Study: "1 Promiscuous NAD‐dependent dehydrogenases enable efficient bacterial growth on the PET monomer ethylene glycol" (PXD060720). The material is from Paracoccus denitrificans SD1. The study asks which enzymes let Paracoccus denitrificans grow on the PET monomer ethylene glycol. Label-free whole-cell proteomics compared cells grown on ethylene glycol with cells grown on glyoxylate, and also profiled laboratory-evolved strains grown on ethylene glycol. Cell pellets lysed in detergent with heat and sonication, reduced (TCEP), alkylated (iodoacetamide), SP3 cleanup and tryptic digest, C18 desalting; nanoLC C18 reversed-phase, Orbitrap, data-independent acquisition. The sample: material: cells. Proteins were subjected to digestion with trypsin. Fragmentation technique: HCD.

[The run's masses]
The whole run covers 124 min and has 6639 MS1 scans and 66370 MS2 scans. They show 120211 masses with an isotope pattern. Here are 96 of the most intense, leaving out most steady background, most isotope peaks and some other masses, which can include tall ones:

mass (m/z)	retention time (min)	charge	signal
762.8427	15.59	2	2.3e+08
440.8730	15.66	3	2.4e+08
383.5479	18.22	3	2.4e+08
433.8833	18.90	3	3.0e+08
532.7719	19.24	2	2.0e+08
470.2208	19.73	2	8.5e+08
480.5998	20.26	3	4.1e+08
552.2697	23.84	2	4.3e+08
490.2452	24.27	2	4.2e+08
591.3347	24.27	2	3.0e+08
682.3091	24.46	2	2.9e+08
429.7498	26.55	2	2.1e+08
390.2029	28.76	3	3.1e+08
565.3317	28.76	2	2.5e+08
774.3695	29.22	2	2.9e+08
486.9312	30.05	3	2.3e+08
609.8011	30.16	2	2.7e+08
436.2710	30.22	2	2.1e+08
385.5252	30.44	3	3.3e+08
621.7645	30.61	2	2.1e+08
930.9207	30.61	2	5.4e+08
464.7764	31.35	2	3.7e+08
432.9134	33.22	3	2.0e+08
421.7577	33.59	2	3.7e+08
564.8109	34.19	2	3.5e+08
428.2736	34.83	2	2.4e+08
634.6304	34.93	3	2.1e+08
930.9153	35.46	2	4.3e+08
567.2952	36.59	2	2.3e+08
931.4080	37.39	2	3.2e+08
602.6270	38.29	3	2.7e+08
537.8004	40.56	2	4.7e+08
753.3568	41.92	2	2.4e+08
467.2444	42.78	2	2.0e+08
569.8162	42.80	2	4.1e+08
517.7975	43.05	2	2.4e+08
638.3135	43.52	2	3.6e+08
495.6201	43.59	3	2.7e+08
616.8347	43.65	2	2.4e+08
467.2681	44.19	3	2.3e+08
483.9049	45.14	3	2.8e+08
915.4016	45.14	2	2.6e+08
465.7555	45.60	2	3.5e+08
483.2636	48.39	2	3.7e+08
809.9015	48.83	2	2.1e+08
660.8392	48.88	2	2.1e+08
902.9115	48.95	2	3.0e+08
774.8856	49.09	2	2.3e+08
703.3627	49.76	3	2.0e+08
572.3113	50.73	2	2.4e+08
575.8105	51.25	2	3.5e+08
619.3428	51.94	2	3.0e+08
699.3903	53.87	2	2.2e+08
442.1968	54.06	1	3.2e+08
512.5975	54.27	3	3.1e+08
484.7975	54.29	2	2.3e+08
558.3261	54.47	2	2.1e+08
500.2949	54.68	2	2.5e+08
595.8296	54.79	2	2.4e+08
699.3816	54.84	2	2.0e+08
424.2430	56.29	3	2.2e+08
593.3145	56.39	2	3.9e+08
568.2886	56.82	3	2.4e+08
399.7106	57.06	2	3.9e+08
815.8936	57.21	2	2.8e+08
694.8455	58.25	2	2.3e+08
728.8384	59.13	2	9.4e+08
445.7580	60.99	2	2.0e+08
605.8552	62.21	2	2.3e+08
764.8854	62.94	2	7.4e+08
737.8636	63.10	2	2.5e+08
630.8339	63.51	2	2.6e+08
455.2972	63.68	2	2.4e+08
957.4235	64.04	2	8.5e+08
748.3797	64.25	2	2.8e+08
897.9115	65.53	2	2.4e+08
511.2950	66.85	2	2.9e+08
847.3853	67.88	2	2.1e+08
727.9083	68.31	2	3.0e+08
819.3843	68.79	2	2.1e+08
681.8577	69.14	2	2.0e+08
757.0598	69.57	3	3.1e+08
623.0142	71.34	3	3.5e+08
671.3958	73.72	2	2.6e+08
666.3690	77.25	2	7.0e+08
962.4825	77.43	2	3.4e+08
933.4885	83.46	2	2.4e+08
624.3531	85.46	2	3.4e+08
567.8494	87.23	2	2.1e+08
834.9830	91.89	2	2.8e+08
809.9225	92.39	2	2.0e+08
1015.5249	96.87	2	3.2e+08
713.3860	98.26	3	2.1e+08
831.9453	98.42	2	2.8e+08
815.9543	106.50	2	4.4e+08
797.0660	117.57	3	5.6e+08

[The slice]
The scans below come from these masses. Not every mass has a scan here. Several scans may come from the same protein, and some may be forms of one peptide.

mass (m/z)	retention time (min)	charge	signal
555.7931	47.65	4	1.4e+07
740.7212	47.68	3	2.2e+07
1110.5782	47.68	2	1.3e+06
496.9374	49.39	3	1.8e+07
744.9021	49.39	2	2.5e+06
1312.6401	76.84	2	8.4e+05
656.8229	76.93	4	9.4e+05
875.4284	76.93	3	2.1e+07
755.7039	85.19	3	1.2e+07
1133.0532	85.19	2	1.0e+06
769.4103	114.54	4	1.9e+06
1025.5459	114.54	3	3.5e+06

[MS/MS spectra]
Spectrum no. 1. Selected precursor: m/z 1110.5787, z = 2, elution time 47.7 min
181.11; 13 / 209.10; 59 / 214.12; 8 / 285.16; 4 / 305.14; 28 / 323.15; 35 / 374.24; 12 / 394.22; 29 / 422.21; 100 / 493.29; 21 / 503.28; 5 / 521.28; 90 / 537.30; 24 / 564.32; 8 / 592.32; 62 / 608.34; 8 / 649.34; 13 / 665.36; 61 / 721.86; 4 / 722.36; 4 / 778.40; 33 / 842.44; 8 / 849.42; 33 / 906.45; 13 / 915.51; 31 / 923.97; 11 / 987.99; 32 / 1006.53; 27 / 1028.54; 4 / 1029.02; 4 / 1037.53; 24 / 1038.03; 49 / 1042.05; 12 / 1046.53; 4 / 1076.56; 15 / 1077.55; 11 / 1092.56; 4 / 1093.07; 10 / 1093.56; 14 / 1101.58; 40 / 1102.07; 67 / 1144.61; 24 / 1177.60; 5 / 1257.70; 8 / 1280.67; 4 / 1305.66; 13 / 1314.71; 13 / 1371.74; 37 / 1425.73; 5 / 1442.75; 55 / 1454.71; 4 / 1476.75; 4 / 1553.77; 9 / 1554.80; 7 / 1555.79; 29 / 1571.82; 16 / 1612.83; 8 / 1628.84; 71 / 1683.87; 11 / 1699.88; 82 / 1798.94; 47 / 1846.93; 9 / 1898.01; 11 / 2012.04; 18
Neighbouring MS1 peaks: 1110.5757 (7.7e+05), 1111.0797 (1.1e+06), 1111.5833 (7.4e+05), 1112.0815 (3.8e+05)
Peak labels: {"y3": 374.24, "y4": 537.30, "y5": 608.34, "y6": 665.36, "y8": 915.51, "y10": 1144.61, "y11": 1257.70, "y12": 1314.71, "y13": 1371.74, "y15": 1571.82, "y16": 1628.84, "y17": 1699.88, "y18": 1798.94, "y19": 1898.01, "y20": 2012.04, "y20 2+": 1006.53, "y21 2+": 1042.05, "b2": 209.10, "b3": 323.15, "b4": 422.21, "b5": 521.28, "b6": 592.32, "b7": 649.34, "b9": 849.42, "b10": 906.45, "b12": 1076.56, "b13": 1177.60, "b14": 1305.66, "b15 2+": 721.86, "b16": 1555.79, "b16 2+": 778.40, "b17": 1612.83, "b18": 1683.87, "b18 2+": 842.44, "b19": 1846.93, "b19 2+": 923.97, "b20 2+": 987.99, "b21 2+": 1037.53, "y15-NH3": 1554.80, "b3-H2O": 305.14, "b5-H2O": 503.28, "b21-NH3 2+": 1029.02, "a2": 181.11, "a4": 394.22, "a5": 493.29, "a6": 564.32, "p-H2O 2+": 1101.58, "p-NH3 2+": 1102.07, "internal NV": 214.12, "internal ANV": 285.16, "b15 2+ isotope": 722.36, "b21 2+ isotope": 1038.03}
Possible identities:
1) HANVVAGEAGGITQHIGAYQVK, probability 99%

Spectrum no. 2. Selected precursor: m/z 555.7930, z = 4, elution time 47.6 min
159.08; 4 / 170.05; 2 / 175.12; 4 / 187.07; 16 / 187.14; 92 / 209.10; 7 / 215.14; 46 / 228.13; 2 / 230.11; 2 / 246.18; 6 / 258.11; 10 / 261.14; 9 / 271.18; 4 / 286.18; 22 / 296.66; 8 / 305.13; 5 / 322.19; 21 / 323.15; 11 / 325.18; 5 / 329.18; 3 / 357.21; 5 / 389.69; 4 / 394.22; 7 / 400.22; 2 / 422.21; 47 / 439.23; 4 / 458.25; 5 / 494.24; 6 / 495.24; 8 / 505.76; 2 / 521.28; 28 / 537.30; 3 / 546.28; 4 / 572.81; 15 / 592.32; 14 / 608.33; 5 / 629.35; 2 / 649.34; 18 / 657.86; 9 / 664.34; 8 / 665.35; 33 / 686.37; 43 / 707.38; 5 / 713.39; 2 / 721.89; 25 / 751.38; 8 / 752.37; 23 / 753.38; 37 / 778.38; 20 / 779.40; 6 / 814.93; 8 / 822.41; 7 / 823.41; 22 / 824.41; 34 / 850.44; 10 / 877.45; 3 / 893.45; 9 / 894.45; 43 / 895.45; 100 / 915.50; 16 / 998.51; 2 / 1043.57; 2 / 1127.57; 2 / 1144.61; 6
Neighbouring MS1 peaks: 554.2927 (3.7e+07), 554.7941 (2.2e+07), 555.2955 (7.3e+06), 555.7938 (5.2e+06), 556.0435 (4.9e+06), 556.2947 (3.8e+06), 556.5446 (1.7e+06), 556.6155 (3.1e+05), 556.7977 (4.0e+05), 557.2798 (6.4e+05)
The same neutral mass as scan 1, in a different charge state and at about the same time. The peaks in common include scan 1's b4, b5, b6, b7, y4, y6, y8 and y10.
Peak labels: {"y2": 246.18, "y4": 537.30, "y6": 665.35, "y8": 915.50, "y8 2+": 458.25, "y9": 1043.57, "y10": 1144.61, "y10 2+": 572.81, "y11 2+": 629.35, "y12 2+": 657.86, "y13 2+": 686.37, "y14 2+": 721.89, "y16 2+": 814.93, "y17 2+": 850.44, "b2": 209.10, "b3": 323.15, "b4": 422.21, "b5": 521.28, "b5 2+": 261.14, "b6": 592.32, "b6 2+": 296.66, "b7": 649.34, "b7 2+": 325.18, "b8": 778.38, "b8 2+": 389.69, "y3-NH3": 357.21, "y10-NH3": 1127.57, "b3-H2O": 305.13, "a4": 394.22, "internal VAG": 228.13, "internal AGE": 258.11, "internal GGIT": 329.18}
Possible identities:
1) HANVVAGEAGGITQHIGAYQVK, probability 99%
Another precursor seems to contribute: TLAASGIGDFR, charge 2, m/z 554.29; its peaks: y1 175.12, b2 215.14, b3 286.18, y2 322.19, y4 494.24, y6 664.34, y7 751.38, y8 822.41, y9 893.45

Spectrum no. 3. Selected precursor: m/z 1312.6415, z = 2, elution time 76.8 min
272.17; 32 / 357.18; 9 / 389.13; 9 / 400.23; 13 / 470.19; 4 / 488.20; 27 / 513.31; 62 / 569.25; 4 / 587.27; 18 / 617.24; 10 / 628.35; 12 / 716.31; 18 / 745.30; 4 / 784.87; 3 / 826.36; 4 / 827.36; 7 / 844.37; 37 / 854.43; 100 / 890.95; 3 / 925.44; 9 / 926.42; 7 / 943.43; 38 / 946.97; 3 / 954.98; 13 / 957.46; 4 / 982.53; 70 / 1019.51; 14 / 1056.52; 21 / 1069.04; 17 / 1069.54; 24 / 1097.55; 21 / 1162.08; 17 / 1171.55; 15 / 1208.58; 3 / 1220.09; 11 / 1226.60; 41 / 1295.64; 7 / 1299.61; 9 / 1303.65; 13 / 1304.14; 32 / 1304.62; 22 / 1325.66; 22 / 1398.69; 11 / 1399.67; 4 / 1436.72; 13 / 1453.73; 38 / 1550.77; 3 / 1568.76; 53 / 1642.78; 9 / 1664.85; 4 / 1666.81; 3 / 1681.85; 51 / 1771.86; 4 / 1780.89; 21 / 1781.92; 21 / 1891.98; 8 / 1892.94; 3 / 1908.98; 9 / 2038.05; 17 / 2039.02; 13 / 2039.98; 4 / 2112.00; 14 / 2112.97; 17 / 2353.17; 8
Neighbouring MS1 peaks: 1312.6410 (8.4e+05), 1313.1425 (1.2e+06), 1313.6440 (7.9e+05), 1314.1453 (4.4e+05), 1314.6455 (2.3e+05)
Peak labels: {"y2": 272.17, "y3": 400.23, "y4": 513.31, "y5": 628.35, "y7": 854.43, "y8": 982.53, "y9": 1097.55, "y10": 1226.60, "y11": 1325.66, "y12": 1453.73, "y13": 1568.76, "y13 2+": 784.87, "y14": 1681.85, "y15": 1780.89, "y15 2+": 890.95, "y16": 1908.98, "y16 2+": 954.98, "y17": 2038.05, "y17 2+": 1019.51, "y18 2+": 1069.04, "y20 2+": 1162.08, "b5": 488.20, "b6": 587.27, "b7": 716.31, "b8": 844.37, "b9": 943.43, "b10": 1056.52, "b11": 1171.55, "b12": 1299.61, "b13": 1398.69, "b15": 1642.78, "b19": 2112.00, "y10-H2O": 1208.58, "y12-NH3": 1436.72, "y13-H2O": 1550.77, "b5-H2O": 470.19, "b6-H2O": 569.25, "b8-H2O": 826.36, "b8-NH3": 827.36, "b9-H2O": 925.44, "b9-NH3": 926.42, "p-H2O 2+": 1303.65, "p-NH3 2+": 1304.14, "internal VEQ": 357.18, "internal SDAD": 389.13, "y18 2+ isotope": 1069.54}
Possible identities:
1) VSDADVEQVIDQVEDKPEDLQPR, probability 99%

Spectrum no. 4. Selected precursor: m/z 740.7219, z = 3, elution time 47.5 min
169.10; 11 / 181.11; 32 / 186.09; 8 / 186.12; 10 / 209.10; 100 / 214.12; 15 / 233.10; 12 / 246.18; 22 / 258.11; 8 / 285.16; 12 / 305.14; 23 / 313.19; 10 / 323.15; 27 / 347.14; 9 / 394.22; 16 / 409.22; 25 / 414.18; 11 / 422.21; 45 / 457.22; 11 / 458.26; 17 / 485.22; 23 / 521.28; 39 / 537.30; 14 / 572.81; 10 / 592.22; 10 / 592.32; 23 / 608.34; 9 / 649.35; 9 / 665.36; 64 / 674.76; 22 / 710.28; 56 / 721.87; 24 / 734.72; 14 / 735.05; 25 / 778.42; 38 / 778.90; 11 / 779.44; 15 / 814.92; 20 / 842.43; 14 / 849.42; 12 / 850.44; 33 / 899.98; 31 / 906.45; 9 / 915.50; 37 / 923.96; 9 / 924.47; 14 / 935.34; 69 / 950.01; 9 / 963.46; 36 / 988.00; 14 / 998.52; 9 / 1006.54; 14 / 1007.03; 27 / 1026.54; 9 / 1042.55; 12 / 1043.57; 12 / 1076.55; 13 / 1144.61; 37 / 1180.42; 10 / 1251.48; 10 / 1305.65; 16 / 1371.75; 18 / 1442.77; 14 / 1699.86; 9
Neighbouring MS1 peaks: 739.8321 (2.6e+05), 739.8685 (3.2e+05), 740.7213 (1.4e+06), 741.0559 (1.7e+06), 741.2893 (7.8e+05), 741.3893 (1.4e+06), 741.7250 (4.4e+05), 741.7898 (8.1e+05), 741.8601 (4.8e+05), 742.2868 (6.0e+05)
Same neutral mass as scan 2, at another charge and at about the same time. Recurring here: scan 2's y6, y8, y8 2+, y9, y10, y10 2+, y16 2+ and y17 2+.
Peak labels: {"y2": 246.18, "y4": 537.30, "y5": 608.34, "y6": 665.36, "y8": 915.50, "y8 2+": 458.26, "y9": 1043.57, "y10": 1144.61, "y10 2+": 572.81, "y13": 1371.75, "y14": 1442.77, "y16 2+": 814.92, "y17": 1699.86, "y17 2+": 850.44, "y18 2+": 899.98, "y20 2+": 1006.54, "b2": 209.10, "b3": 323.15, "b4": 422.21, "b5": 521.28, "b6": 592.32, "b7": 649.35, "b9": 849.42, "b10": 906.45, "b11": 963.46, "b12": 1076.55, "b14": 1305.65, "b15 2+": 721.87, "b18 2+": 842.43, "b19 2+": 923.96, "b20 2+": 988.00, "y9-NH3": 1026.54, "b3-H2O": 305.14, "a2": 181.11, "a4": 394.22, "p-H2O 3+": 734.72, "p-NH3 3+": 735.05, "internal AN": 186.09, "internal NV-CO": 186.12, "internal NV": 214.12, "internal AGE": 258.11, "internal ANV": 285.16, "internal NVV": 313.19, "b19 2+ isotope": 924.47, "y20 2+ isotope": 1007.03}
Possible identities:
1) HANVVAGEAGGITQHIGAYQVK, probability 99%

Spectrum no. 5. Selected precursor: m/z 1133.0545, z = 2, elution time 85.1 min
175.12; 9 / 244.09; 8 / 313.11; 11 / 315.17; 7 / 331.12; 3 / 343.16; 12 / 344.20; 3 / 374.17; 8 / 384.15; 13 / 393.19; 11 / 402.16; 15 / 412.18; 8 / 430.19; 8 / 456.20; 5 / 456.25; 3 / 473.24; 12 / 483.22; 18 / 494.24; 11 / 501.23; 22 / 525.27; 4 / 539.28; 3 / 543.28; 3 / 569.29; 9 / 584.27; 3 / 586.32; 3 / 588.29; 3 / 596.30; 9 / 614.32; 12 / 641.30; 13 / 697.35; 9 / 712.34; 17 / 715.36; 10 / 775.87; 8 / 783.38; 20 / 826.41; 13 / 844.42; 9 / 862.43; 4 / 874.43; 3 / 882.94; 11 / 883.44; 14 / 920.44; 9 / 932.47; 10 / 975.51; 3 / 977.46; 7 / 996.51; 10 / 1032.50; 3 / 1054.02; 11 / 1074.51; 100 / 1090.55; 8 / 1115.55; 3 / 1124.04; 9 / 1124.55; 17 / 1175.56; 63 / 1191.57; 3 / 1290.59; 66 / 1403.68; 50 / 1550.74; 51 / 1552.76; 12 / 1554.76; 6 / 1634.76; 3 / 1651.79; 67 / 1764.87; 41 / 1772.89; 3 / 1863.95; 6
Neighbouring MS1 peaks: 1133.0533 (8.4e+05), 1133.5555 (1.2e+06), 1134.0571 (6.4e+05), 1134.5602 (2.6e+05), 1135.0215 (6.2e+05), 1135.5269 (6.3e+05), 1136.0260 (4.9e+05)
Peak labels: {"y1": 175.12, "y3": 393.19, "y4": 494.24, "y5": 641.30, "y6": 712.34, "y7": 783.38, "y8": 920.44, "y9": 977.46, "y10": 1074.51, "y11": 1175.56, "y11 2+": 588.29, "y12": 1290.59, "y13": 1403.68, "y14": 1550.74, "y14 2+": 775.87, "y15": 1651.79, "y15 2+": 826.41, "y16": 1764.87, "y16 2+": 882.94, "y17": 1863.95, "y17 2+": 932.47, "y19 2+": 996.51, "y20 2+": 1054.02, "b4": 331.12, "b5": 402.16, "b6": 501.23, "b7": 614.32, "b8": 715.36, "b9": 862.43, "b10": 975.51, "b11": 1090.55, "y15-NH3": 1634.76, "y16-NH3 2+": 874.43, "b4-H2O": 313.11, "b5-H2O": 384.15, "b6-H2O": 483.22, "b7-H2O": 596.30, "b8-H2O": 697.35, "b9-H2O": 844.42, "a5": 374.17, "a6": 473.24, "a7": 586.32, "p-H2O 2+": 1124.04, "p-NH3 2+": 1124.55, "internal N(deam)GA": 244.09, "internal N(deam)GAV": 343.16, "y16 2+ isotope": 883.44}
Possible identities:
1) ASN(deam)GAVLTFLDTPGHAAFTSMR, probability 98%

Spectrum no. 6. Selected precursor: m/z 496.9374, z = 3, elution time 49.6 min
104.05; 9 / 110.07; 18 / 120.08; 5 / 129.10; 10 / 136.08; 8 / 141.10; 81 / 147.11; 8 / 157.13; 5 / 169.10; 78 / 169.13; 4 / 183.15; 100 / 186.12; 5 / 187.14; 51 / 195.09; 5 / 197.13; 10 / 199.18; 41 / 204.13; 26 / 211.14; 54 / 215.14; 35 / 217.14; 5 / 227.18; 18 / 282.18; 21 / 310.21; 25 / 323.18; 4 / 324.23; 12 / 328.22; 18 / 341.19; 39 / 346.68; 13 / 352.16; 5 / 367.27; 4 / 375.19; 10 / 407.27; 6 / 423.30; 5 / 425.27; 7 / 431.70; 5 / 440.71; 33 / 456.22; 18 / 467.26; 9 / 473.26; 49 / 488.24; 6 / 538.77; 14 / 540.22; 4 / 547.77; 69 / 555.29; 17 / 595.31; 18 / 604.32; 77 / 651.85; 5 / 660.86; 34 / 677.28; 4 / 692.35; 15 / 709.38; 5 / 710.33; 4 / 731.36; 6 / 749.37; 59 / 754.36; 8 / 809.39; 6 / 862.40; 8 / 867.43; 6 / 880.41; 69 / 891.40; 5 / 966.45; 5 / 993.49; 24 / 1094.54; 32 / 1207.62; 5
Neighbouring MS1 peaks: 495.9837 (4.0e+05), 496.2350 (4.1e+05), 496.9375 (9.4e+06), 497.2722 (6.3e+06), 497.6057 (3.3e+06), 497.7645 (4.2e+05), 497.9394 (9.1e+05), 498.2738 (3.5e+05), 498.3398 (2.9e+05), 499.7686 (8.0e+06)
Peak labels: {"y1": 147.11, "y2": 204.13, "y3": 341.19, "y4": 456.22, "y5": 555.29, "y6": 692.35, "y6 2+": 346.68, "y7": 749.37, "y7 2+": 375.19, "y8": 880.41, "y8 2+": 440.71, "y9": 993.49, "y10": 1094.54, "y10 2+": 547.77, "y11": 1207.62, "y11 2+": 604.32, "y12 2+": 660.86, "y13 2+": 709.38, "y13 3+": 473.26, "b2": 169.10, "b3": 282.18, "y1-H2O": 129.10, "y2-H2O": 186.12, "y3-H2O": 323.18, "y7-H2O": 731.36, "y8-H2O": 862.40, "y8-H2O 2+": 431.70, "y9-H2O 2+": 488.24, "y10-H2O 2+": 538.77, "y11-H2O 2+": 595.31, "y12-H2O 2+": 651.85, "a2": 141.10, "internal PI-CO": 183.15, "internal IT-CO": 187.14, "internal GH": 195.09, "internal IT-H2O": 197.13, "internal II-CO": 199.18, "internal PI": 211.14, "internal IT": 215.14, "internal II": 227.18, "internal IIT-H2O": 310.21, "internal PII": 324.23, "internal IIT": 328.22, "internal HVD": 352.16, "internal PIIT": 425.27, "immonium M": 104.05, "immonium H": 110.07}
Possible identities:
1) APIITIMGHVDHGK, probability 99%

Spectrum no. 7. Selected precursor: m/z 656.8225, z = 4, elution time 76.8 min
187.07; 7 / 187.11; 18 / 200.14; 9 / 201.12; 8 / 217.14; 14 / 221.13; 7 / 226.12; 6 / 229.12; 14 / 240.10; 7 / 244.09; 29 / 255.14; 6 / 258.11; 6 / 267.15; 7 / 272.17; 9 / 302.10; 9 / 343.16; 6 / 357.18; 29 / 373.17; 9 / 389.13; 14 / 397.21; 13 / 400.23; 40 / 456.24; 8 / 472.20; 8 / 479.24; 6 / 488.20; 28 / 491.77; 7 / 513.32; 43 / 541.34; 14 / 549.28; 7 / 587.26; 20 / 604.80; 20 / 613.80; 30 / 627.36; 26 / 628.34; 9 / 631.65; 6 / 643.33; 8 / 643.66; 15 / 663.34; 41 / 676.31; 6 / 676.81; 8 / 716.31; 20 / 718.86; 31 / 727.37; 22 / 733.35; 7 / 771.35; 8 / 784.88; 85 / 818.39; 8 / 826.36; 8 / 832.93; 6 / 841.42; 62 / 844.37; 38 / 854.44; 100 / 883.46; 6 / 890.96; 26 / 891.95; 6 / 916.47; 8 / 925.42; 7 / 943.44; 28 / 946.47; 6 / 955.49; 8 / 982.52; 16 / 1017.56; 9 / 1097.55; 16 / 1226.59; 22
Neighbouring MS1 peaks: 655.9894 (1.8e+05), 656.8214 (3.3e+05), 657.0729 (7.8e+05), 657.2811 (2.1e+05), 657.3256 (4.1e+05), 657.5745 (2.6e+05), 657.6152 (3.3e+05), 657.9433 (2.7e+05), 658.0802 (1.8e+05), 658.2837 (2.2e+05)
Same neutral mass as scan 3, at another charge and at about the same time. Recurring here: scan 3's y4, y5, y7, y8, y9, y10, y13 2+ and y15 2+.
Peak labels: {"y2": 272.17, "y3": 400.23, "y4": 513.32, "y5": 628.34, "y7": 854.44, "y8": 982.52, "y8 2+": 491.77, "y9": 1097.55, "y9 2+": 549.28, "y10": 1226.59, "y10 2+": 613.80, "y11 2+": 663.34, "y12 2+": 727.37, "y13 2+": 784.88, "y14 2+": 841.42, "y15 2+": 890.96, "b2": 187.11, "b4": 373.17, "b5": 488.20, "b6": 587.26, "b7": 716.31, "b8": 844.37, "b9": 943.44, "y2-NH3": 255.14, "y10-H2O 2+": 604.80, "y12-NH3 2+": 718.86, "y16-NH3 2+": 946.47, "b8-H2O": 826.36, "b9-H2O": 925.42, "internal DA": 187.07, "internal VE-CO": 201.12, "internal QP": 226.12, "internal VE": 229.12, "internal EQ-H2O": 240.10, "internal DQ": 244.09, "internal EQ": 258.11, "internal DAD": 302.10, "internal DQV": 343.16, "internal VEQ": 357.18, "internal SDAD": 389.13, "internal VEQV": 456.24, "internal DVEQ": 472.20}
Possible identities:
1) VSDADVEQVIDQVEDKPEDLQPR, probability 99%

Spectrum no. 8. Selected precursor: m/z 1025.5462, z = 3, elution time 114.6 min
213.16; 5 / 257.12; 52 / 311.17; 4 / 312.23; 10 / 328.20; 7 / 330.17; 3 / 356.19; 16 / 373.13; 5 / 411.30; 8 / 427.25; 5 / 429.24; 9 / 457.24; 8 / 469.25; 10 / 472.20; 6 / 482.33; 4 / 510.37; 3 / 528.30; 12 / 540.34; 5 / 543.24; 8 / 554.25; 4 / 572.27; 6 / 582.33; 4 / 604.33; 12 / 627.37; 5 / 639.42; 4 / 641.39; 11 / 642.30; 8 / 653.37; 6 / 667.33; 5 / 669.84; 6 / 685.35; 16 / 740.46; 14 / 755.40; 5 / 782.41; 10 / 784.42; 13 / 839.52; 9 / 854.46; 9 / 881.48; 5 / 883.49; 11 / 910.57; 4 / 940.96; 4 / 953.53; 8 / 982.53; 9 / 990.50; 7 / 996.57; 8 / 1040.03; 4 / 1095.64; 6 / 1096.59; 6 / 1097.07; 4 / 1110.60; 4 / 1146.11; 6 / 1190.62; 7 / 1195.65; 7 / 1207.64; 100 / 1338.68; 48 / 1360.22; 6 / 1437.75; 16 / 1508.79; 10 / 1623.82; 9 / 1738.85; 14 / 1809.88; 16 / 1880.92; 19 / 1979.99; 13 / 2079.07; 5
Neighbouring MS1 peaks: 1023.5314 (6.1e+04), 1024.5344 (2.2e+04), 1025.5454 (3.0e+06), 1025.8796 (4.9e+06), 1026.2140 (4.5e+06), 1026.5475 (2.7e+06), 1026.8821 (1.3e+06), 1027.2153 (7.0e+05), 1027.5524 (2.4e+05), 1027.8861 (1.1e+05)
Peak labels: {"y4": 469.25, "y5": 582.33, "y6": 653.37, "y7": 782.41, "y8": 881.48, "y9": 982.53, "y10": 1110.60, "y11": 1207.64, "y11 2+": 604.33, "y12": 1338.68, "y12 2+": 669.84, "y13": 1437.75, "y14": 1508.79, "y15": 1623.82, "y16": 1738.85, "y17": 1809.88, "y18": 1880.92, "y18 2+": 940.96, "y19": 1979.99, "y19 2+": 990.50, "y20": 2079.07, "y20 2+": 1040.03, "y22 2+": 1146.11, "y23 2+": 1195.65, "y26 2+": 1360.22, "b3": 257.12, "b4": 356.19, "b5": 457.24, "b6": 572.27, "b7": 685.35, "b8": 784.42, "b9": 883.49, "b10": 996.57, "b11": 1095.64, "y11-NH3": 1190.62, "b6-H2O": 554.25, "a4": 328.20, "internal IV": 213.16, "internal IVV": 312.23, "internal TDI": 330.17, "internal AADD": 373.13, "internal VVLV": 411.30, "internal DIVV": 427.25, "internal VTDI": 429.24}
Possible identities:
1) GAQVTDIVVLVVAADDAVMPQTVEAINHAK, probability 99%

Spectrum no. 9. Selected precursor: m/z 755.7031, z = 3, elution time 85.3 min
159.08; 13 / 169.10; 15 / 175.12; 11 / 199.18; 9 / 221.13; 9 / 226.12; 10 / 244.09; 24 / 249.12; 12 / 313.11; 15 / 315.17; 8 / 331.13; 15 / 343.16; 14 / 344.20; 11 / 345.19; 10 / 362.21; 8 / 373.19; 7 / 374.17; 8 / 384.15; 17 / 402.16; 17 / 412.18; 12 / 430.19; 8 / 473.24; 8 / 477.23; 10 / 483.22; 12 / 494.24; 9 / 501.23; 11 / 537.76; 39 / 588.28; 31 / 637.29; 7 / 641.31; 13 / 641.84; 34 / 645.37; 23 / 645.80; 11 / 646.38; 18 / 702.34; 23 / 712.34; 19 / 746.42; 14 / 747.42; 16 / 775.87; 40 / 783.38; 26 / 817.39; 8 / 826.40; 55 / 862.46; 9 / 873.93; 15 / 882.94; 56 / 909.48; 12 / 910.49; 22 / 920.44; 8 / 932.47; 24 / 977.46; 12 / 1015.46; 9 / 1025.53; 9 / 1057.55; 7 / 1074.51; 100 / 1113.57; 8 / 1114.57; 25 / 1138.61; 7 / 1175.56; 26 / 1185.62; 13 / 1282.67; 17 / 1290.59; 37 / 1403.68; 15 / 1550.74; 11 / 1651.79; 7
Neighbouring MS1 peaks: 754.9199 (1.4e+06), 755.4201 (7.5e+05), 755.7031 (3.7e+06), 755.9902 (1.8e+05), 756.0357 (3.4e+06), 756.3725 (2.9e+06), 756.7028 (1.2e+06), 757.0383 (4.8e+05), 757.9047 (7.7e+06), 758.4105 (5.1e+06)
Same neutral mass as scan 5, at another charge and at about the same time. Shared peaks include that scan's y12, y13, y14, y14 2+, y15, y15 2+, y16 2+ and y17 2+.
Peak labels: {"y1": 175.12, "y4": 494.24, "y6": 712.34, "y7": 783.38, "y8": 920.44, "y9": 977.46, "y10": 1074.51, "y10 2+": 537.76, "y11": 1175.56, "y11 2+": 588.28, "y12": 1290.59, "y12 2+": 645.80, "y13": 1403.68, "y13 2+": 702.34, "y14": 1550.74, "y14 2+": 775.87, "y15": 1651.79, "y15 2+": 826.40, "y16 2+": 882.94, "y17 2+": 932.47, "b2": 159.08, "b4": 331.13, "b5": 402.16, "b6": 501.23, "y15-H2O 2+": 817.39, "y16-H2O 2+": 873.93, "b4-H2O": 313.11, "b5-H2O": 384.15, "b6-H2O": 483.22, "a5": 374.17, "a6": 473.24, "internal TF-CO": 221.13, "internal N(deam)GA": 244.09, "internal TF": 249.12, "internal N(deam)GAV": 343.16, "internal LTF-H2O": 344.20, "internal LTF": 362.21, "internal TFLD": 477.23}
Possible identities:
1) ASN(deam)GAVLTFLDTPGHAAFTSMR, probability 95%

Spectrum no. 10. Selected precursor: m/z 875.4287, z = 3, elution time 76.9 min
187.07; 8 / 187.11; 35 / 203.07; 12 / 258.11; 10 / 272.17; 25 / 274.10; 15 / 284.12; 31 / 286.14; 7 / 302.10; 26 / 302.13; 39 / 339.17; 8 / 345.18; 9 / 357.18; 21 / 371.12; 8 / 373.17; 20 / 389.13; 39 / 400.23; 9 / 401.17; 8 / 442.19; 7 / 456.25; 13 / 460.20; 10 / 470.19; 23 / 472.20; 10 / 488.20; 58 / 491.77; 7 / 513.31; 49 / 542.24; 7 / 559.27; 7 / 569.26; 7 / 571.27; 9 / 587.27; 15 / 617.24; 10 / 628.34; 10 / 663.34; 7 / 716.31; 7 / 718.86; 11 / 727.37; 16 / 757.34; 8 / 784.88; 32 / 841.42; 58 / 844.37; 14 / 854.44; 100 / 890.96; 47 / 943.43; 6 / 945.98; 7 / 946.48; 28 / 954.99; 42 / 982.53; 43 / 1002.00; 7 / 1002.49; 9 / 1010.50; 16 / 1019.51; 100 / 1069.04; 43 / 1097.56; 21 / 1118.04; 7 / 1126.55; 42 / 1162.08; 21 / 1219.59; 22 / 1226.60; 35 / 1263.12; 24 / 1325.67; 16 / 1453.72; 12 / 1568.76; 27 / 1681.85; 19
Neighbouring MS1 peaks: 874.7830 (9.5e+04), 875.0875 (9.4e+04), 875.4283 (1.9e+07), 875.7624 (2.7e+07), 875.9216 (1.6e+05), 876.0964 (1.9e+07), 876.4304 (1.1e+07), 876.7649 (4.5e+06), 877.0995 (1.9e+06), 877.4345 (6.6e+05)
The same neutral mass as scan 7, at another charge and at about the same time. Shared peaks include scan 7's y8 2+, y9, y10, y11 2+, y12 2+, y13 2+, y14 2+ and y15 2+.
Peak labels: {"y2": 272.17, "y3": 400.23, "y4": 513.31, "y5": 628.34, "y7": 854.44, "y8": 982.53, "y8 2+": 491.77, "y9": 1097.56, "y10": 1226.60, "y11": 1325.67, "y11 2+": 663.34, "y12": 1453.72, "y12 2+": 727.37, "y13": 1568.76, "y13 2+": 784.88, "y14": 1681.85, "y14 2+": 841.42, "y15 2+": 890.96, "y16 2+": 954.99, "y17 2+": 1019.51, "y18 2+": 1069.04, "y19 2+": 1126.55, "y20 2+": 1162.08, "y21 2+": 1219.59, "b2": 187.11, "b3": 302.13, "b4": 373.17, "b5": 488.20, "b6": 587.27, "b7": 716.31, "b8": 844.37, "b9": 943.43, "y12-NH3 2+": 718.86, "y16-H2O 2+": 945.98, "y16-NH3 2+": 946.48, "y17-H2O 2+": 1010.50, "y19-NH3 2+": 1118.04, "b3-H2O": 284.12, "b5-H2O": 470.19, "b6-H2O": 569.26, "a4": 345.18, "a5": 460.20, "a6": 559.27, "internal DA": 187.07, "internal SD": 203.07, "internal EQ": 258.11, "internal SDA": 274.10, "internal ADV": 286.14, "internal DAD": 302.10, "internal VEQ-H2O": 339.17, "internal VEQ": 357.18, "internal SDAD": 389.13, "internal DADV": 401.17, "internal VEQV": 456.25, "internal DVEQ": 472.20}
Possible identities:
1) VSDADVEQVIDQVEDKPEDLQPR, probability 99%

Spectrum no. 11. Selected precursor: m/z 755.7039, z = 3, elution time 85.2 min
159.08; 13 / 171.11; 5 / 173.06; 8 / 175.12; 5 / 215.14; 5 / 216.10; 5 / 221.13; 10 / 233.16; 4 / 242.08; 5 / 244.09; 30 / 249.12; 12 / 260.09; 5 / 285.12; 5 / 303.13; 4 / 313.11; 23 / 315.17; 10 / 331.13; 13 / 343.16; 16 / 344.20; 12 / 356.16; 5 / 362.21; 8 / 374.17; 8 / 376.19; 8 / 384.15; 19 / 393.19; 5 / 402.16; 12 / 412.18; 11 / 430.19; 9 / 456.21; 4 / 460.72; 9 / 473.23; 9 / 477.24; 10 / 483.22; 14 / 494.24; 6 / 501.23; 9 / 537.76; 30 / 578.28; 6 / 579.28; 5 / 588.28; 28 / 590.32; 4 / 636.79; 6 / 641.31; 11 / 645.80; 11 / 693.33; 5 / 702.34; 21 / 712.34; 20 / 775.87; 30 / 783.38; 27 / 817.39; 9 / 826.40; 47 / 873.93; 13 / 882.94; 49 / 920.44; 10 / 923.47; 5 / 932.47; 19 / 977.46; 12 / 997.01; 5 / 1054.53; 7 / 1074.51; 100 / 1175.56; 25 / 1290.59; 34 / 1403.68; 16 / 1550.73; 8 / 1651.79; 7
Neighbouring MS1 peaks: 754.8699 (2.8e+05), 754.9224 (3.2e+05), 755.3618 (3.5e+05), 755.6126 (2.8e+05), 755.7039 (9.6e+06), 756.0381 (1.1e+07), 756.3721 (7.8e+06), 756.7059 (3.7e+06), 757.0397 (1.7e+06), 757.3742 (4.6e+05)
Same precursor as scan 9 and at about the same time. The peaks in common include that scan's y13, y13 2+, y14, y14 2+, y15, y15 2+, y16 2+ and y17 2+.
Peak labels: {"y1": 175.12, "y3": 393.19, "y4": 494.24, "y5": 641.31, "y6": 712.34, "y7": 783.38, "y8": 920.44, "y8 2+": 460.72, "y9": 977.46, "y10": 1074.51, "y10 2+": 537.76, "y11": 1175.56, "y11 2+": 588.28, "y12": 1290.59, "y12 2+": 645.80, "y13": 1403.68, "y13 2+": 702.34, "y14": 1550.73, "y14 2+": 775.87, "y15": 1651.79, "y15 2+": 826.40, "y16 2+": 882.94, "y17 2+": 932.47, "b2": 159.08, "b4": 331.13, "b6": 501.23, "y11-H2O 2+": 579.28, "y12-H2O 2+": 636.79, "y13-H2O 2+": 693.33, "y15-H2O 2+": 817.39, "y16-H2O 2+": 873.93, "y17-H2O 2+": 923.47, "b4-H2O": 313.11, "b5-H2O": 384.15, "b6-H2O": 483.22, "a4": 303.13, "a6": 473.23, "internal AV": 171.11, "internal N(deam)G": 173.06, "internal LT": 215.14, "internal TF-CO": 221.13, "internal SN(deam)G-H2O": 242.08, "internal N(deam)GA": 244.09, "internal TF": 249.12, "internal SN(deam)G": 260.09, "internal N(deam)GAV": 343.16, "internal LTF-H2O": 344.20, "internal LTF": 362.21, "internal FLD": 376.19, "internal TFLD": 477.24}
Possible identities:
1) ASN(deam)GAVLTFLDTPGHAAFTSMR, probability 90%

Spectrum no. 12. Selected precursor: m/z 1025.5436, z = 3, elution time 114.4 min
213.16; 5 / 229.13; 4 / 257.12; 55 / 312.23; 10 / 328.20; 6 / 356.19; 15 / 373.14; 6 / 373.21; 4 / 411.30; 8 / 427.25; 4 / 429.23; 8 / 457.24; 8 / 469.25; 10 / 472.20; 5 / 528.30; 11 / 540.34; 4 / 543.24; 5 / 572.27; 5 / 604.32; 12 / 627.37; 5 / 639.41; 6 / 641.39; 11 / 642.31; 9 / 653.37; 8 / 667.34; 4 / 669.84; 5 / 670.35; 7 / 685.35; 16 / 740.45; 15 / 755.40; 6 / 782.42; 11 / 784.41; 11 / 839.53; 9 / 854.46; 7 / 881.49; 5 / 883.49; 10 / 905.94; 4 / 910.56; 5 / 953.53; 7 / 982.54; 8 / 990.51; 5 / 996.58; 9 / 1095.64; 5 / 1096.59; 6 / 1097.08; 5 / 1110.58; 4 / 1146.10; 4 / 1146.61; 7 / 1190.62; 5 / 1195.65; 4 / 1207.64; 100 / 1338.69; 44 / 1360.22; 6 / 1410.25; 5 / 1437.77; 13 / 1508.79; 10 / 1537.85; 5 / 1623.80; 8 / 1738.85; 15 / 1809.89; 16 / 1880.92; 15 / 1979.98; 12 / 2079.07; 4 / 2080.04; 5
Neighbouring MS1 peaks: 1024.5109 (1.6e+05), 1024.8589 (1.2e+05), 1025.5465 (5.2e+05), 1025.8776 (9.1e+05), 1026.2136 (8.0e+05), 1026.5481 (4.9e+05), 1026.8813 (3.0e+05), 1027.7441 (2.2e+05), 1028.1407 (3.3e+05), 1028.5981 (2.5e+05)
Same precursor as scan 8 and at about the same time. Shared peaks include that scan's y17, y18, y19, y19 2+, y20, y22 2+, y23 2+ and y26 2+.
Peak labels: {"y4": 469.25, "y6": 653.37, "y7": 782.42, "y8": 881.49, "y9": 982.54, "y10": 1110.58, "y11": 1207.64, "y11 2+": 604.32, "y12": 1338.69, "y12 2+": 669.84, "y13": 1437.77, "y14": 1508.79, "y15": 1623.80, "y16": 1738.85, "y17": 1809.89, "y18": 1880.92, "y19": 1979.98, "y19 2+": 990.51, "y20": 2079.07, "y22 2+": 1146.10, "y23 2+": 1195.65, "y26 2+": 1360.22, "b3": 257.12, "b4": 356.19, "b5": 457.24, "b6": 572.27, "b7": 685.35, "b8": 784.41, "b9": 883.49, "b10": 996.58, "b11": 1095.64, "y11-NH3": 1190.62, "b7-H2O": 667.34, "a3": 229.13, "a4": 328.20, "internal IV": 213.16, "internal IVV": 312.23, "internal AADD": 373.14, "internal VVLV": 411.30, "internal DIVV": 427.25, "internal VTDI": 429.23, "y12 2+ isotope": 670.35, "y22 2+ isotope": 1146.61}
Possible identities:
1) GAQVTDIVVLVVAADDAVMPQTVEAINHAK, probability 99%

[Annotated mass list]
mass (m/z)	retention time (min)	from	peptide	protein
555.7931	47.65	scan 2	HANVVAGEAGGITQHIGAYQVK	infB
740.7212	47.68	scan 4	HANVVAGEAGGITQHIGAYQVK	infB
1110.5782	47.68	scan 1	HANVVAGEAGGITQHIGAYQVK	infB
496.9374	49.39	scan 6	APIITIMGHVDHGK	infB
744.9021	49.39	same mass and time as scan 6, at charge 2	APIITIMGHVDHGK	infB
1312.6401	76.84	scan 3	VSDADVEQVIDQVEDKPEDLQPR	infB
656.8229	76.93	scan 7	VSDADVEQVIDQVEDKPEDLQPR	infB
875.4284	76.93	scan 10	VSDADVEQVIDQVEDKPEDLQPR	infB
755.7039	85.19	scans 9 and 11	ASN(deam)GAVLTFLDTPGHAAFTSMR	infB
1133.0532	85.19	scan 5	ASN(deam)GAVLTFLDTPGHAAFTSMR	infB
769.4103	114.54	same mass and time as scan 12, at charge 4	GAQVTDIVVLVVAADDAVMPQTVEAINHAK	infB
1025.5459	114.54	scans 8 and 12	GAQVTDIVVLVVAADDAVMPQTVEAINHAK	infB

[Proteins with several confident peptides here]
- Scans 1, 2, 3, 4, 5, 6, 7, 8, 9, 10, 11 and 12: 5 peptides of Translation initiation factor IF-2 (infB, A1B587). These scans cover residues 325-361, 370-413 and 416-445 of its 848 residues.